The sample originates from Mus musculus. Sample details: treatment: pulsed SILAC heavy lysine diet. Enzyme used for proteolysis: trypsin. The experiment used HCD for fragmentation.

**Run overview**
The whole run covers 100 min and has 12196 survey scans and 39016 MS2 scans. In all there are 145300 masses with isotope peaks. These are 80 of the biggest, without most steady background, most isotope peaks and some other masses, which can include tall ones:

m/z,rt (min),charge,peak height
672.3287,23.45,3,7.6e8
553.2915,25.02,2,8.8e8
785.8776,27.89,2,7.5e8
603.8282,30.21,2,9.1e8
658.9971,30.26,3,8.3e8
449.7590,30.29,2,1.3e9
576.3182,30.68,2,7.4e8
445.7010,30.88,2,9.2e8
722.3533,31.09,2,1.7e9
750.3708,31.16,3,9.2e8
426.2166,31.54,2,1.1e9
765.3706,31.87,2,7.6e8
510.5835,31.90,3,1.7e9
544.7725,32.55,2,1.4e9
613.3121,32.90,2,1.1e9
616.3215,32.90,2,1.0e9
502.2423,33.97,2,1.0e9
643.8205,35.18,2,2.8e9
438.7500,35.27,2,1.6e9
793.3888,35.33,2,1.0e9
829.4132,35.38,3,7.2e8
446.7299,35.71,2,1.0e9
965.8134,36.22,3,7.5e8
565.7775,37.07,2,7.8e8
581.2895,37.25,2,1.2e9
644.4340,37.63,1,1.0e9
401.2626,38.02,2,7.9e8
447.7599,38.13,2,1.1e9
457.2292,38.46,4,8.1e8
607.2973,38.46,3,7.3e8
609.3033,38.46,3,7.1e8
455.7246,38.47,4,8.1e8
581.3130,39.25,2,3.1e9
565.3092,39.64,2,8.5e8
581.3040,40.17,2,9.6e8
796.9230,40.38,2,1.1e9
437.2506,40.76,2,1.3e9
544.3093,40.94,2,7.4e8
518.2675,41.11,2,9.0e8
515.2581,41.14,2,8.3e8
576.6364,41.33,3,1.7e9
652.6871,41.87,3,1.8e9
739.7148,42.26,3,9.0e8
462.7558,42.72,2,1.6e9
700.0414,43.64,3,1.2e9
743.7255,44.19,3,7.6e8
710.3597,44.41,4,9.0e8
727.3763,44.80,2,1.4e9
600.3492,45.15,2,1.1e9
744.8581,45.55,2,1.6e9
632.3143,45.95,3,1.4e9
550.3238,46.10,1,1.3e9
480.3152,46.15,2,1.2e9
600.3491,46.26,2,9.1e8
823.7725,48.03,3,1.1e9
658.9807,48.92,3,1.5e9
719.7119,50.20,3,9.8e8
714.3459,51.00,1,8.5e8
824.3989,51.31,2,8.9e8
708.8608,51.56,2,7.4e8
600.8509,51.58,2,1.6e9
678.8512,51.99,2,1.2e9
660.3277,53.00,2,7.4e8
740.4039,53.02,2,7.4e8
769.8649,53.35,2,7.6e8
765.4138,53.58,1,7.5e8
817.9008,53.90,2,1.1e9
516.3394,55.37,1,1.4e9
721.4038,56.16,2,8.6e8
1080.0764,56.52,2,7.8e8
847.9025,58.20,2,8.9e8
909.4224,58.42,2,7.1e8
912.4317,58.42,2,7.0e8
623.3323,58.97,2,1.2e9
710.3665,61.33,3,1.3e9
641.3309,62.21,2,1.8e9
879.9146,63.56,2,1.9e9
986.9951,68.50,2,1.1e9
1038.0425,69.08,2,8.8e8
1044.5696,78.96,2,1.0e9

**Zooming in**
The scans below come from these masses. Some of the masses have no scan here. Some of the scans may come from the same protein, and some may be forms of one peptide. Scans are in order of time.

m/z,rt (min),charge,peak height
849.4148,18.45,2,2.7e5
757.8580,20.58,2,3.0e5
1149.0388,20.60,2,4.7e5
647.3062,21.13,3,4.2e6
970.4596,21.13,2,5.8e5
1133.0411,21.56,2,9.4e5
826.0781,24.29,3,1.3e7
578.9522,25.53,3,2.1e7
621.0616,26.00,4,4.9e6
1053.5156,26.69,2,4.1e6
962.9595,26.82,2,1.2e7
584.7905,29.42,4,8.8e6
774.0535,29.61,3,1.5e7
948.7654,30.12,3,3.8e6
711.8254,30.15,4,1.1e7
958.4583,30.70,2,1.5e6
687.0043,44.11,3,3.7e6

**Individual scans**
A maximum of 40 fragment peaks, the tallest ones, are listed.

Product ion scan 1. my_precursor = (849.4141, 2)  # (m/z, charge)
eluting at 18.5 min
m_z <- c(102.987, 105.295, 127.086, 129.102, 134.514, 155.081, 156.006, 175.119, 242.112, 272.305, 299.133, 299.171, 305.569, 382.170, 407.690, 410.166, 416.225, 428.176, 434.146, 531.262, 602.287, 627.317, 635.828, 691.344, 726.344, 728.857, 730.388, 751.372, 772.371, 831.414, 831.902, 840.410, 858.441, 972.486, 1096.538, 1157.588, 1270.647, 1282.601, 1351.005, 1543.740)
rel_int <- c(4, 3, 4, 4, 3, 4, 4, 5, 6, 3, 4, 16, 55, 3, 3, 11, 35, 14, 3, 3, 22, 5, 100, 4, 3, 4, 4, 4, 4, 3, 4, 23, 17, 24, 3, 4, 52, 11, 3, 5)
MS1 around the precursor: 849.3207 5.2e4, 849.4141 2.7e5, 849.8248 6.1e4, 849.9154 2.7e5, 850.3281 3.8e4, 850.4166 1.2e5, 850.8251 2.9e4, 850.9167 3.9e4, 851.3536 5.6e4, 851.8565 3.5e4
Proposed peptide: GPSGEP(ox)GKNGAKGEP(ox)GAR (confidence 75%)
Assigned peaks: 127.086 a(2), 155.081 b(2), 175.119 y(1), 242.112 b(3), 299.133 b(4), 299.171 internal-P(ox)GK, 410.166 b(5)-18, 416.225 y(4), 428.176 b(5), 602.287 y(6), 627.317 y(13)-17^2, 635.828 y(13)^2, 691.344 y(14)-18^2, 726.344 b(8), 728.857 y(15)^2, 730.388 y(7), 772.371 y(16)^2, 840.410 p-18^2, 858.441 y(9), 972.486 y(10), 1096.538 b(12), 1157.588 y(12), 1270.647 y(13), 1282.601 b(14), 1543.740 y(16)

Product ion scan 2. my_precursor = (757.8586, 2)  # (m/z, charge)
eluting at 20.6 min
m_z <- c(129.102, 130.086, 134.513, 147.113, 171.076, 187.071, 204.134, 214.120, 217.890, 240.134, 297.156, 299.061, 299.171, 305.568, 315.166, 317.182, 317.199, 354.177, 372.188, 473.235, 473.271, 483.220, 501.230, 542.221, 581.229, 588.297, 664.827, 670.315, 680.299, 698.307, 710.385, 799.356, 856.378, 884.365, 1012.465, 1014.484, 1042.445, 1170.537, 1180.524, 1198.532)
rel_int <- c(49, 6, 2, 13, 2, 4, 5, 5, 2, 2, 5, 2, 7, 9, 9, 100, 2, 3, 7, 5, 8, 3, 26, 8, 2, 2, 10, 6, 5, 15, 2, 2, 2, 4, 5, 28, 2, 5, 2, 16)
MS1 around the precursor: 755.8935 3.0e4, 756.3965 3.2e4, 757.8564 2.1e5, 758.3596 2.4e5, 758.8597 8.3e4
Proposed peptide: GEKGEP(ox)GGAGADGVP(ox)GK (confidence 70%)
Assigned peaks: 129.102 y(1)-18, 130.086 y(1)-17, 147.113 y(1), 171.076 internal-P(ox)G, 187.071 b(2), 204.134 y(2), 297.156 b(3)-18, 299.171 y(3)-18, 315.166 b(3), 317.182 y(3), 354.177 b(4)-18, 372.188 b(4), 473.235 a(5), 473.271 y(5), 483.220 b(5)-18, 501.230 b(5), 588.297 y(6), 664.827 y(15)^2, 799.356 b(9), 856.378 b(10), 1014.484 y(12), 1042.445 b(12), 1170.537 a(14), 1180.524 b(14)-18, 1198.532 b(14)

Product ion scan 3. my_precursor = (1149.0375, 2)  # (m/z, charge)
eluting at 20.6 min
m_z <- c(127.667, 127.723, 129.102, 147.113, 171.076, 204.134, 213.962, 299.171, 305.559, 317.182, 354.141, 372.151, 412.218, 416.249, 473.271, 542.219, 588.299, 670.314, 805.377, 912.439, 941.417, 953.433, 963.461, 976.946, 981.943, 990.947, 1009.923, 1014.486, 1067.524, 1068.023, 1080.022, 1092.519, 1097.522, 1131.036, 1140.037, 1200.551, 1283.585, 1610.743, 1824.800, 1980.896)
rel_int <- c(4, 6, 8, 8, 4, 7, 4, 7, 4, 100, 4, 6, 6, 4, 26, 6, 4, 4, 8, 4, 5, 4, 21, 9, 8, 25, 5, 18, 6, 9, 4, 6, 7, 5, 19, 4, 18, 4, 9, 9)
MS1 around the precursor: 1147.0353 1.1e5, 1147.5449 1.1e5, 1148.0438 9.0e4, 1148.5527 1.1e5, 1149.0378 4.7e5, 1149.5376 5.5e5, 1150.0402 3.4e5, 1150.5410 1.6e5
Proposed peptide: GGP(ox)GSP(ox)GP(ox)KGEKGEP(ox)GGAGADGVP(ox)GK (confidence 35%)
Assigned peaks: 129.102 y(1)-18, 147.113 y(1), 171.076 internal-GP(ox), 204.134 y(2), 299.171 y(3)-18, 317.182 y(3), 354.141 b(5)-18, 372.151 b(5), 412.218 internal-P(ox)GP(ox)K, 416.249 y(4), 473.271 y(5), 542.219 b(7), 588.299 y(6), 941.417 b(22)^2, 963.461 y(21)^2, 981.943 b(23)-18^2, 990.947 b(23)^2, 1014.486 y(12), 1097.522 b(12), 1140.037 p-18^2, 1200.551 y(14), 1283.585 b(14), 1824.800 b(21), 1980.896 b(23)

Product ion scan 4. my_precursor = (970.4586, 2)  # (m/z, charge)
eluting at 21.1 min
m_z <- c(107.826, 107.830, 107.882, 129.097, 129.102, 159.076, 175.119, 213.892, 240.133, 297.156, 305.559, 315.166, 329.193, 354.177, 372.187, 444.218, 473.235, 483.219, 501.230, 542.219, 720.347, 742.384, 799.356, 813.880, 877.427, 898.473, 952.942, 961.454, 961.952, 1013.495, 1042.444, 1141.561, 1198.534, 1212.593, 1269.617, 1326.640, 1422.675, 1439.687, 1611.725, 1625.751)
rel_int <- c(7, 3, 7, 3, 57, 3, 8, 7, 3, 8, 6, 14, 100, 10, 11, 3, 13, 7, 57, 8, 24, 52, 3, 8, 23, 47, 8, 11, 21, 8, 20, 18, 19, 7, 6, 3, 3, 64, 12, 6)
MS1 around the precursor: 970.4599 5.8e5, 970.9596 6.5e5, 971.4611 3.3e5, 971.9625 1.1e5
Proposed peptide: GEKGEP(ox)GGAGADGVP(ox)GKDGPR (confidence 75%)
Assigned peaks: 159.076 a(2), 175.119 y(1), 297.156 b(3)-18, 315.166 b(3), 329.193 y(3), 354.177 b(4)-18, 372.187 b(4), 444.218 y(4), 473.235 a(5), 483.219 b(5)-18, 501.230 b(5), 720.347 y(16)^2, 742.384 y(7), 799.356 b(9), 877.427 y(19)^2, 898.473 y(9), 961.454 p-18^2, 961.952 p-17^2, 1013.495 y(10), 1042.444 b(12), 1141.561 y(12), 1198.534 b(14), 1212.593 y(13), 1269.617 y(14), 1326.640 y(15), 1439.687 y(16), 1611.725 b(18), 1625.751 y(18)

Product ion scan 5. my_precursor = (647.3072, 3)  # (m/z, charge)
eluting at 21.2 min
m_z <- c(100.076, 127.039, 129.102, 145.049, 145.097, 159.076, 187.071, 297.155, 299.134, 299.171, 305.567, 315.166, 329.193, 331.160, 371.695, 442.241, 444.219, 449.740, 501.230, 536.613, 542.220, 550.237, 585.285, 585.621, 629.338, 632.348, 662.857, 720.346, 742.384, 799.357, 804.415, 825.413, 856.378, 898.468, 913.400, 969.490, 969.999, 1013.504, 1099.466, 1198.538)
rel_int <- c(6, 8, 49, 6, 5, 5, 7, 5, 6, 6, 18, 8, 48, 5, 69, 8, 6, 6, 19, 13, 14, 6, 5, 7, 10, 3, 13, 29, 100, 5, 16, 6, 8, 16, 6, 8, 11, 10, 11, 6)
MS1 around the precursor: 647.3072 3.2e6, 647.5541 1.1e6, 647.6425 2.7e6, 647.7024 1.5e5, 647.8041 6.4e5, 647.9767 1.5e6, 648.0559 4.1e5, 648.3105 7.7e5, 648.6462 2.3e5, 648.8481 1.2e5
Proposed peptide: GEKGEP(ox)GGAGADGVP(ox)GKDGPR (confidence 70%)
Assigned peaks: 159.076 a(2), 187.071 b(2), 297.155 b(3)-18, 299.134 internal-P(ox)GGA, 299.171 internal-P(ox)GK, 315.166 b(3), 329.193 y(3), 371.695 y(7)^2, 444.219 y(4), 449.740 y(9)^2, 501.230 b(5), 550.237 b(13)^2, 585.285 y(19)^3, 585.621 y(19)^3 iso1, 629.338 y(6), 720.346 y(16)^2, 742.384 y(7), 799.357 b(9), 856.378 b(10), 898.468 y(9), 1013.504 y(10), 1099.466 b(13), 1198.538 b(14)

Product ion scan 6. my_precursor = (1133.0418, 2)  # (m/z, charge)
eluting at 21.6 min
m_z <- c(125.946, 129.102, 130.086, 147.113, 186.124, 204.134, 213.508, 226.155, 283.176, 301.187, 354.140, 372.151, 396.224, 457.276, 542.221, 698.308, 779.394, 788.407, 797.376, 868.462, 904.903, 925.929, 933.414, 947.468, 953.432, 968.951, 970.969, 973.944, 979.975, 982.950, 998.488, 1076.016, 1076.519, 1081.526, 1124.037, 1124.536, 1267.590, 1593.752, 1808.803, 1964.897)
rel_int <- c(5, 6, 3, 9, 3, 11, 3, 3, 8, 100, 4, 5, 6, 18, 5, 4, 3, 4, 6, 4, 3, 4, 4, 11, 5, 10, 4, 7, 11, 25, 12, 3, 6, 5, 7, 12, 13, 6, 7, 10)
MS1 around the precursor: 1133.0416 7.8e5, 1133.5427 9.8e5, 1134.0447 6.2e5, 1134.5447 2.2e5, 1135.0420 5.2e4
Proposed peptide: GGP(ox)GSP(ox)GPKGEKGEP(ox)GGAGADGVPGK (confidence 40%)
Assigned peaks: 129.102 y(1)-18, 130.086 y(1)-17, 147.113 y(1), 186.124 y(2)-18, 204.134 y(2), 226.155 internal-PK, 283.176 y(3)-18, 301.187 y(3), 354.140 b(5)-18, 372.151 b(5), 396.224 internal-P(ox)GPK, 457.276 y(5), 542.221 b(7), 904.903 b(21)^2, 933.414 b(22)^2, 947.468 y(21)^2, 953.432 b(11), 973.944 b(23)-18^2, 982.950 b(23)^2, 998.488 y(12), 1076.016 y(24)^2, 1076.519 y(24)^2 iso1, 1081.526 b(12), 1124.037 p-18^2, 1124.536 p-17^2, 1267.590 b(14), 1808.803 b(21), 1964.897 b(23)

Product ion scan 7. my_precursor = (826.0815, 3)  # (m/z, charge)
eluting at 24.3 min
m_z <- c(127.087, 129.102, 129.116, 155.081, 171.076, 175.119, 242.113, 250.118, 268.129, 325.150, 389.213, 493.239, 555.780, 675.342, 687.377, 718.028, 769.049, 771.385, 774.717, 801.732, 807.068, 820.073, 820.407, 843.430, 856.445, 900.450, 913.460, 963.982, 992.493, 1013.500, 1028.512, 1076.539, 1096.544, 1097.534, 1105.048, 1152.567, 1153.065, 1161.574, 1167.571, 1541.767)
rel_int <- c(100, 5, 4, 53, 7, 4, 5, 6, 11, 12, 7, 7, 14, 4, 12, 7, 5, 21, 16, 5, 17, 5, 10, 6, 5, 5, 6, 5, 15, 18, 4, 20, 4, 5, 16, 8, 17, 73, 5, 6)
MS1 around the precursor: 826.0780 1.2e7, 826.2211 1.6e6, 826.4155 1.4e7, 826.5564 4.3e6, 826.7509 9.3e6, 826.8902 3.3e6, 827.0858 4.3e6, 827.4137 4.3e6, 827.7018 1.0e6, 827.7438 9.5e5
Proposed peptide: GPP(ox)GPAGTNGIP(ox)GTRGPSGEP(ox)GKNGAK (confidence 40%)
Assigned peaks: 127.087 a(2), 129.102 y(1)-18, 155.081 b(2), 171.076 internal-P(ox)G, 242.113 internal-GPS, 250.118 b(3)-18, 268.129 b(3), 325.150 b(4), 389.213 y(4), 493.239 b(6), 687.377 y(7), 771.385 y(16)^2, 774.717 y(25)^3, 807.068 y(26)^3, 820.073 p-18^3, 820.407 p-17^3, 856.445 y(18)^2, 913.460 y(19)^2, 963.982 y(20)^2, 992.493 y(21)^2, 1076.539 y(23)^2, 1096.544 y(12)-18, 1105.048 y(24)^2, 1152.567 y(25)-18^2, 1153.065 y(25)-17^2, 1161.574 y(25)^2, 1541.767 y(16)

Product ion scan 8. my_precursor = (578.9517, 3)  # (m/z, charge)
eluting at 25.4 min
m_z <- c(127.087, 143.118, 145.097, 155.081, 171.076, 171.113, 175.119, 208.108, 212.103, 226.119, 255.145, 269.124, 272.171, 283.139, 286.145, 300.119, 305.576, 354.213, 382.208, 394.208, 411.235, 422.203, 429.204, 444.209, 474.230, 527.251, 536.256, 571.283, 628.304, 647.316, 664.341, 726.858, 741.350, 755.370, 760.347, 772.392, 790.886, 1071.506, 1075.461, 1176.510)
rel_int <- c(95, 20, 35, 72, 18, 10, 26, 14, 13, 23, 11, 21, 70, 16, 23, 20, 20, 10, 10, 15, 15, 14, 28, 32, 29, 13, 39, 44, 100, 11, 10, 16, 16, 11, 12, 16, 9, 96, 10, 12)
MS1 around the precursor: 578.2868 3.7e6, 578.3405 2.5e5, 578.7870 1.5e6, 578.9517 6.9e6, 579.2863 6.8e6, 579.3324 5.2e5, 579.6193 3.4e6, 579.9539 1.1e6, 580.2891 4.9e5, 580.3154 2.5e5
Proposed peptide: not identified

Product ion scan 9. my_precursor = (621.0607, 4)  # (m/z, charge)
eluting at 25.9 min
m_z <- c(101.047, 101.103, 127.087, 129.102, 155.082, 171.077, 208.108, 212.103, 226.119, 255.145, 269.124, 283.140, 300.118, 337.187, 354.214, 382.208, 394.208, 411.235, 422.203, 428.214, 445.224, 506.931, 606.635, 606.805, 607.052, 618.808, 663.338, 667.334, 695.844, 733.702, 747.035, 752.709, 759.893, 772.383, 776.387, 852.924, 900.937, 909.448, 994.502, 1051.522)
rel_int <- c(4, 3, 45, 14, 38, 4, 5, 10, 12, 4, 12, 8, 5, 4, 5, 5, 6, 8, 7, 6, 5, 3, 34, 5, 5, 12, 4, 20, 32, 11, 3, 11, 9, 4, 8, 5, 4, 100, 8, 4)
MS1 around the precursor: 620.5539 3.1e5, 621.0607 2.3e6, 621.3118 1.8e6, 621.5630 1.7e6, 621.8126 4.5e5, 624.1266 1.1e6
Proposed peptide: GPAGPNGIP(ox)GEKGPP(ox)GERGGP(ox)GPAGPR (confidence 35%)
Assigned peaks: 127.087 a(2), 155.082 b(2), 171.077 internal-P(ox)G, 208.108 b(3)-18, 212.103 internal-PN, 226.119 b(3), 255.145 y(2)-17, 269.124 internal-GPN, 283.140 b(4), 300.118 internal-P(ox)GE, 382.208 internal-PNGI, 428.214 internal-P(ox)GEK, 445.224 y(14)^3, 506.931 y(16)^3, 606.635 y(19)^3, 606.805 y(26)^4, 607.052 y(26)^4 iso1, 618.808 y(13)^2, 663.338 y(21)^3, 667.334 y(14)^2, 695.844 y(15)^2, 733.702 y(23)^3, 752.709 y(24)^3, 759.893 y(16)^2, 776.387 y(25)^3, 852.924 y(18)^2, 900.937 y(19)-17^2, 909.448 y(19)^2, 994.502 y(21)^2, 1051.522 y(22)^2

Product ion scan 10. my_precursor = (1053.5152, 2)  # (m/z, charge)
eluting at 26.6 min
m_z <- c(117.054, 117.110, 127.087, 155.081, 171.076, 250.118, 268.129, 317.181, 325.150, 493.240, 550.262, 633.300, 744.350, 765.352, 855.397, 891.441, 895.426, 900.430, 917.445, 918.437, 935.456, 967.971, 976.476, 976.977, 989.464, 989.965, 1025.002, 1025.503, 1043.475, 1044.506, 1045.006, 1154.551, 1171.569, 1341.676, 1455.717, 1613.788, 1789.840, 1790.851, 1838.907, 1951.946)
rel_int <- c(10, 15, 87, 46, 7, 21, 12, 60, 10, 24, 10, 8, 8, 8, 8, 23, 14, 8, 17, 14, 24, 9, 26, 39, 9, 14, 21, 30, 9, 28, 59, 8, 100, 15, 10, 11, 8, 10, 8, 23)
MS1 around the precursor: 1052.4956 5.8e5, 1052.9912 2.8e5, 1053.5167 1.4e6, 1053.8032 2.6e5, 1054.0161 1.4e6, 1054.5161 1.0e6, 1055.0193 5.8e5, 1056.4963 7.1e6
Proposed peptide: GPP(ox)GPAGTNGIP(ox)GTRGPSGEP(ox)GK (confidence 75%)
Assigned peaks: 127.087 a(2), 155.081 b(2), 171.076 internal-P(ox)G, 250.118 b(3)-18, 268.129 b(3), 317.181 y(3), 325.150 b(4), 493.240 b(6), 550.262 b(7), 633.300 b(8)-18, 744.350 y(8), 765.352 b(9), 891.441 y(19)^2, 895.426 b(20)^2, 917.445 b(11)-18, 918.437 b(11)-17, 935.456 b(11), 967.971 y(21)-17^2, 976.476 y(21)^2, 976.977 y(21)^2 iso1, 1025.002 y(22)^2, 1025.503 y(22)^2 iso1, 1044.506 p-18^2, 1045.006 p-17^2, 1154.551 y(12)-17, 1171.569 y(12), 1341.676 y(14), 1455.717 y(15), 1613.788 y(17), 1789.840 b(20), 1790.851 b(20) iso1, 1838.907 y(20), 1951.946 y(21)

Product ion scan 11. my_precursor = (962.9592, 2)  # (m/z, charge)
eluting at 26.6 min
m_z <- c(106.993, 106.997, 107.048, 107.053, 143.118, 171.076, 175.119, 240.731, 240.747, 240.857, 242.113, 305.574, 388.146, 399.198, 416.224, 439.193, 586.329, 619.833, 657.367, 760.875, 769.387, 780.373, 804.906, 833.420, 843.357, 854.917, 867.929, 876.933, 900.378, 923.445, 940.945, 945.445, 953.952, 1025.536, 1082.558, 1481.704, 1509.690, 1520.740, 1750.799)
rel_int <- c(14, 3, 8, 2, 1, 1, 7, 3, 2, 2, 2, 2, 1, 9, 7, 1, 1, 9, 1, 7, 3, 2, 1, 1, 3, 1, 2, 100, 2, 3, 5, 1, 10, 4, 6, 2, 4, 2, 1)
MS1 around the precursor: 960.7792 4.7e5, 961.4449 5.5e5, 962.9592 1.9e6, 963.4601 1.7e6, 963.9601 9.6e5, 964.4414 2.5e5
Proposed peptide: GDSGAP(ox)GERGPP(ox)GTAGIP(ox)GAR (confidence 65%)
Assigned peaks: 171.076 internal-P(ox)G, 175.119 y(1), 242.113 internal-GAP(ox), 388.146 b(5), 399.198 y(4)-17, 416.224 y(4), 586.329 y(6), 619.833 y(13)^2, 657.367 y(7), 760.875 y(16)-17^2, 769.387 y(16)^2, 804.906 y(17)^2, 833.420 y(18)^2, 843.357 b(9), 867.929 y(19)-18^2, 876.933 y(19)^2, 900.378 b(10), 953.952 p-18^2, 1025.536 y(11), 1082.558 y(12), 1481.704 a(17), 1509.690 b(17), 1520.740 y(16)-17, 1750.799 b(20)

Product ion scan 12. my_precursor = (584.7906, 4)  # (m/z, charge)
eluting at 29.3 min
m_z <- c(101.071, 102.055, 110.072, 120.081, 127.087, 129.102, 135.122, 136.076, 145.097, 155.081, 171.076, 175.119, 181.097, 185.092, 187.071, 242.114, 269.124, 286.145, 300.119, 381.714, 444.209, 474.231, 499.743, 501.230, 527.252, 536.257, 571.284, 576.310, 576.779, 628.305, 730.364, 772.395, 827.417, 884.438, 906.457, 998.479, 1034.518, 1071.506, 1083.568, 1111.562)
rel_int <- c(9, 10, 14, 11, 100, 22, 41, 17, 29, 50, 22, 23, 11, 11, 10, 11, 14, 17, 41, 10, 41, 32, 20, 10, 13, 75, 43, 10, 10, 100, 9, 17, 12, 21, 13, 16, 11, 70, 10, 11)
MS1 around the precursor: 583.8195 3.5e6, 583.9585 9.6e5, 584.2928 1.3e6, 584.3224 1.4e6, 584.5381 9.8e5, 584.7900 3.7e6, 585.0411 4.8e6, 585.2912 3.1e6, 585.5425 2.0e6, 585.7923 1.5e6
Proposed peptide: no confident match

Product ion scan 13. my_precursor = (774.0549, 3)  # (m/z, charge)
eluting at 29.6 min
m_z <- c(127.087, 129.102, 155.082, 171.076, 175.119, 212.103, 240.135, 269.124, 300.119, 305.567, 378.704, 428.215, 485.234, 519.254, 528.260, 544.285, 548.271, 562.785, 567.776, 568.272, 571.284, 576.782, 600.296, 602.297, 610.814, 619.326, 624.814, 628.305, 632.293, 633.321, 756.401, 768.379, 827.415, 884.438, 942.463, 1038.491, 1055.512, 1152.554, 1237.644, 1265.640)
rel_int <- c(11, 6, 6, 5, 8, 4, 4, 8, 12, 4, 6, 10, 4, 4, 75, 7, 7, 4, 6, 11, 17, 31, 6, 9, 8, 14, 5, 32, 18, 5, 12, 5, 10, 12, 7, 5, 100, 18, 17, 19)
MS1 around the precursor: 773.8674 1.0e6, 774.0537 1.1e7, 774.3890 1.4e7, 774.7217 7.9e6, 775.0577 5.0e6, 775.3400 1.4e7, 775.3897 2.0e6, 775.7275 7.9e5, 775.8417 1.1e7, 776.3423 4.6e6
Proposed peptide: GPSGFRGPAGPNGIP(ox)GEKGPP(ox)GER (confidence 70%)
Assigned peaks: 127.087 a(2), 155.082 b(2), 171.076 internal-P(ox)G, 175.119 y(1), 212.103 internal-PN, 269.124 internal-GPN, 300.119 internal-P(ox)GE, 378.704 y(7)^2, 428.215 internal-P(ox)GEK, 485.234 internal-P(ox)GEKG, 519.254 y(10)-18^2, 528.260 y(10)^2, 548.271 b(12)^2, 567.776 b(13)-18^2, 568.272 b(13)-17^2, 571.284 y(5), 576.782 b(13)^2, 624.814 b(14)-17^2, 628.305 y(6), 633.321 b(14)^2, 756.401 y(7), 768.379 p-17^3, 827.415 b(9), 884.438 b(10), 942.463 y(9), 1038.491 y(10)-17, 1055.512 y(10), 1152.554 b(13), 1237.644 a(14), 1265.640 b(14)

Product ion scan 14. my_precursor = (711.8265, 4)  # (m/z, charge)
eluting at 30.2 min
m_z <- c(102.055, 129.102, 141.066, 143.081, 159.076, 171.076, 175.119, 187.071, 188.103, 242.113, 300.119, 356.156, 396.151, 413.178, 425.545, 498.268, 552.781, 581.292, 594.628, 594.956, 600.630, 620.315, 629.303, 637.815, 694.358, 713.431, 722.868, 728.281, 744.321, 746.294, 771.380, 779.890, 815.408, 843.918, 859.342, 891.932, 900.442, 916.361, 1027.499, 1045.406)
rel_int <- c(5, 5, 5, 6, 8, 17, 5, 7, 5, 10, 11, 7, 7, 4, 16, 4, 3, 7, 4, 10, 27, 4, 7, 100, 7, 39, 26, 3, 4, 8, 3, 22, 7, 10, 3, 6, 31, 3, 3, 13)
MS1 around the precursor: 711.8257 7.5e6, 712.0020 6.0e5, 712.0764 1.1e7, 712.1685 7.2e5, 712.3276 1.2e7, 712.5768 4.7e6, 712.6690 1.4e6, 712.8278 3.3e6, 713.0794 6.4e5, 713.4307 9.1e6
Proposed peptide: GEDGKDGSP(ox)GEP(ox)GANGLP(ox)GAAGERGPSGFR (confidence 90%)
Assigned peaks: 102.055 imm E, 143.081 internal-AA, 159.076 a(2), 171.076 internal-P(ox)G, 175.119 y(1), 187.071 b(2), 242.113 internal-P(ox)GA, 300.119 internal-P(ox)GE, 356.156 internal-P(ox)GAN, 413.178 internal-P(ox)GANG, 425.545 y(13)^3, 552.781 y(11)^2, 581.292 y(12)^2, 600.630 y(19)^3, 620.315 y(6), 629.303 y(13)-17^2, 637.815 y(13)^2, 694.358 y(14)^2, 722.868 y(15)^2, 728.281 b(8)-18, 746.294 b(8), 771.380 y(16)-17^2, 779.890 y(16)^2, 815.408 y(17)^2, 843.918 y(18)^2, 859.342 b(9), 891.932 y(19)-17^2, 900.442 y(19)^2, 916.361 b(10), 1045.406 b(11)

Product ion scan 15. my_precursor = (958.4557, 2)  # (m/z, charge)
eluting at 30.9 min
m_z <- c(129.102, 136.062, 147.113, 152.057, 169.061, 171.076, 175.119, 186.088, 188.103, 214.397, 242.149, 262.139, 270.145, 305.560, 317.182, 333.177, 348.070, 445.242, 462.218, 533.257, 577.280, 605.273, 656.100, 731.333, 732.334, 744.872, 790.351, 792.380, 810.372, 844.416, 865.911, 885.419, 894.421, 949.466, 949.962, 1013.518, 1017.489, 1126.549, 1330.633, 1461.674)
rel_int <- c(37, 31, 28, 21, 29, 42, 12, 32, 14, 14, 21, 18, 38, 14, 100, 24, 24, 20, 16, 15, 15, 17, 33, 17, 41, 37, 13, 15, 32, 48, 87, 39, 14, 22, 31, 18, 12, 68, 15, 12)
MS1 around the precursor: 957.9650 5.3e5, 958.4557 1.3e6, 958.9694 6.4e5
Proposed peptide: GQP(ox)GVMGFP(ox)GPKGNDGAP(ox)GK (confidence 35%)
Assigned peaks: 129.102 y(1)-18, 147.113 y(1), 169.061 b(2)-17, 186.088 b(2), 270.145 internal-P(ox)GV, 317.182 y(3), 445.242 y(5), 605.273 internal-P(ox)GVMGF, 731.333 y(8), 790.351 b(8), 865.911 y(18)^2, 1126.549 y(12), 1330.633 y(14), 1461.674 y(15)

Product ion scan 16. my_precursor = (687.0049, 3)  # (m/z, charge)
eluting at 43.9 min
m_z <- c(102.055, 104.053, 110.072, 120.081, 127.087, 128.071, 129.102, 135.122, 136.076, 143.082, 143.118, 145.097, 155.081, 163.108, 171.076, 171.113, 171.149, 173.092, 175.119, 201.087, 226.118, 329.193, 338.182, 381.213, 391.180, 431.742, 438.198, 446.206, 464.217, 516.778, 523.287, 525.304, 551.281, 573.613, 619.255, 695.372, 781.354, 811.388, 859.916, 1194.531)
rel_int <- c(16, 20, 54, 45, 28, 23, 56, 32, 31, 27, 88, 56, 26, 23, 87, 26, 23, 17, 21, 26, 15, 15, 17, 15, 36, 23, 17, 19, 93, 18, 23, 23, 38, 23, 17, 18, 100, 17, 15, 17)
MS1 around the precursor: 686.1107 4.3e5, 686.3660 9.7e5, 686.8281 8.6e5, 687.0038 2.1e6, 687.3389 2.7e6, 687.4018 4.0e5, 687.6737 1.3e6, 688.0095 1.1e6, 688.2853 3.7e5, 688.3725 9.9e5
Proposed peptide: GLP(ox)GPP(ox)GIKGPAGM(ox)P(ox)GFP(ox)GM(ox)K (confidence 20%) or GLP(ox)GPP(ox)GIKGP(ox)AGMP(ox)GFP(ox)GM(ox)K (confidence 10%) or GLP(ox)GP(ox)P(ox)GIKGPAGMP(ox)GFP(ox)GM(ox)K (confidence 5%)
Assigned peaks (first sequence): 104.053 imm M, 120.081 imm F, 129.102 y(1)-18, 143.118 a(2), 171.113 b(2), 226.118 internal-GPA, 381.213 internal-LP(ox)GP, 391.180 y(7)^2, 438.198 internal-P(ox)GPP(ox)G, 446.206 y(4)-18, 464.217 y(4), 523.287 a(6), 551.281 b(6), 781.354 y(7), 811.388 y(16)^2, 859.916 y(17)^2

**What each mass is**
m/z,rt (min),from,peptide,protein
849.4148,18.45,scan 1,GPSGEP(ox)GKNGAKGEP(ox)GAR (uncertain),"Col3a1, if the peptide is right"
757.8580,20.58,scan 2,GEKGEP(ox)GGAGADGVP(ox)GK (uncertain),"Col3a1, if the peptide is right"
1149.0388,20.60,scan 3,GGP(ox)GSP(ox)GP(ox)KGEKGEP(ox)GGAGADGVP(ox)GK (only a guess),"Col3a1, if the peptide is right"
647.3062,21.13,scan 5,GEKGEP(ox)GGAGADGVP(ox)GKDGPR (uncertain),"Col3a1, if the peptide is right"
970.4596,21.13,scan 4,GEKGEP(ox)GGAGADGVP(ox)GKDGPR (uncertain),"Col3a1, if the peptide is right"
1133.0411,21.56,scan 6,GGP(ox)GSP(ox)GPKGEKGEP(ox)GGAGADGVPGK (only a guess),"Col3a1, if the peptide is right"
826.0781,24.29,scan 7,GPP(ox)GPAGTNGIP(ox)GTRGPSGEP(ox)GKNGAK (only a guess),"Col3a1, if the peptide is right"
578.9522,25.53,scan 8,unassigned,-
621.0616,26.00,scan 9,GPAGPNGIP(ox)GEKGPP(ox)GERGGP(ox)GPAGPR (only a guess),"Col3a1, if the peptide is right"
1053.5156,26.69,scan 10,GPP(ox)GPAGTNGIP(ox)GTRGPSGEP(ox)GK (uncertain),"Col3a1, if the peptide is right"
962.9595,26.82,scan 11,GDSGAP(ox)GERGPP(ox)GTAGIP(ox)GAR (uncertain),"Col3a1, if the peptide is right"
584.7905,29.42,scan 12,unassigned,-
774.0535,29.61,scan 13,GPSGFRGPAGPNGIP(ox)GEKGPP(ox)GER (uncertain),"Col3a1, if the peptide is right"
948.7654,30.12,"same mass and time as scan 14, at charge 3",GEDGKDGSP(ox)GEP(ox)GANGLP(ox)GAAGERGPSGFR,Col3a1
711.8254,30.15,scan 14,GEDGKDGSP(ox)GEP(ox)GANGLP(ox)GAAGERGPSGFR,Col3a1
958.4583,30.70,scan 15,GQP(ox)GVMGFP(ox)GPKGNDGAP(ox)GK (only a guess),"Col3a1, if the peptide is right"
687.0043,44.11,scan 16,GLP(ox)GPP(ox)GIKGPAGM(ox)P(ox)GFP(ox)GM(ox)K (only a guess),"Col3a1, if the peptide is right"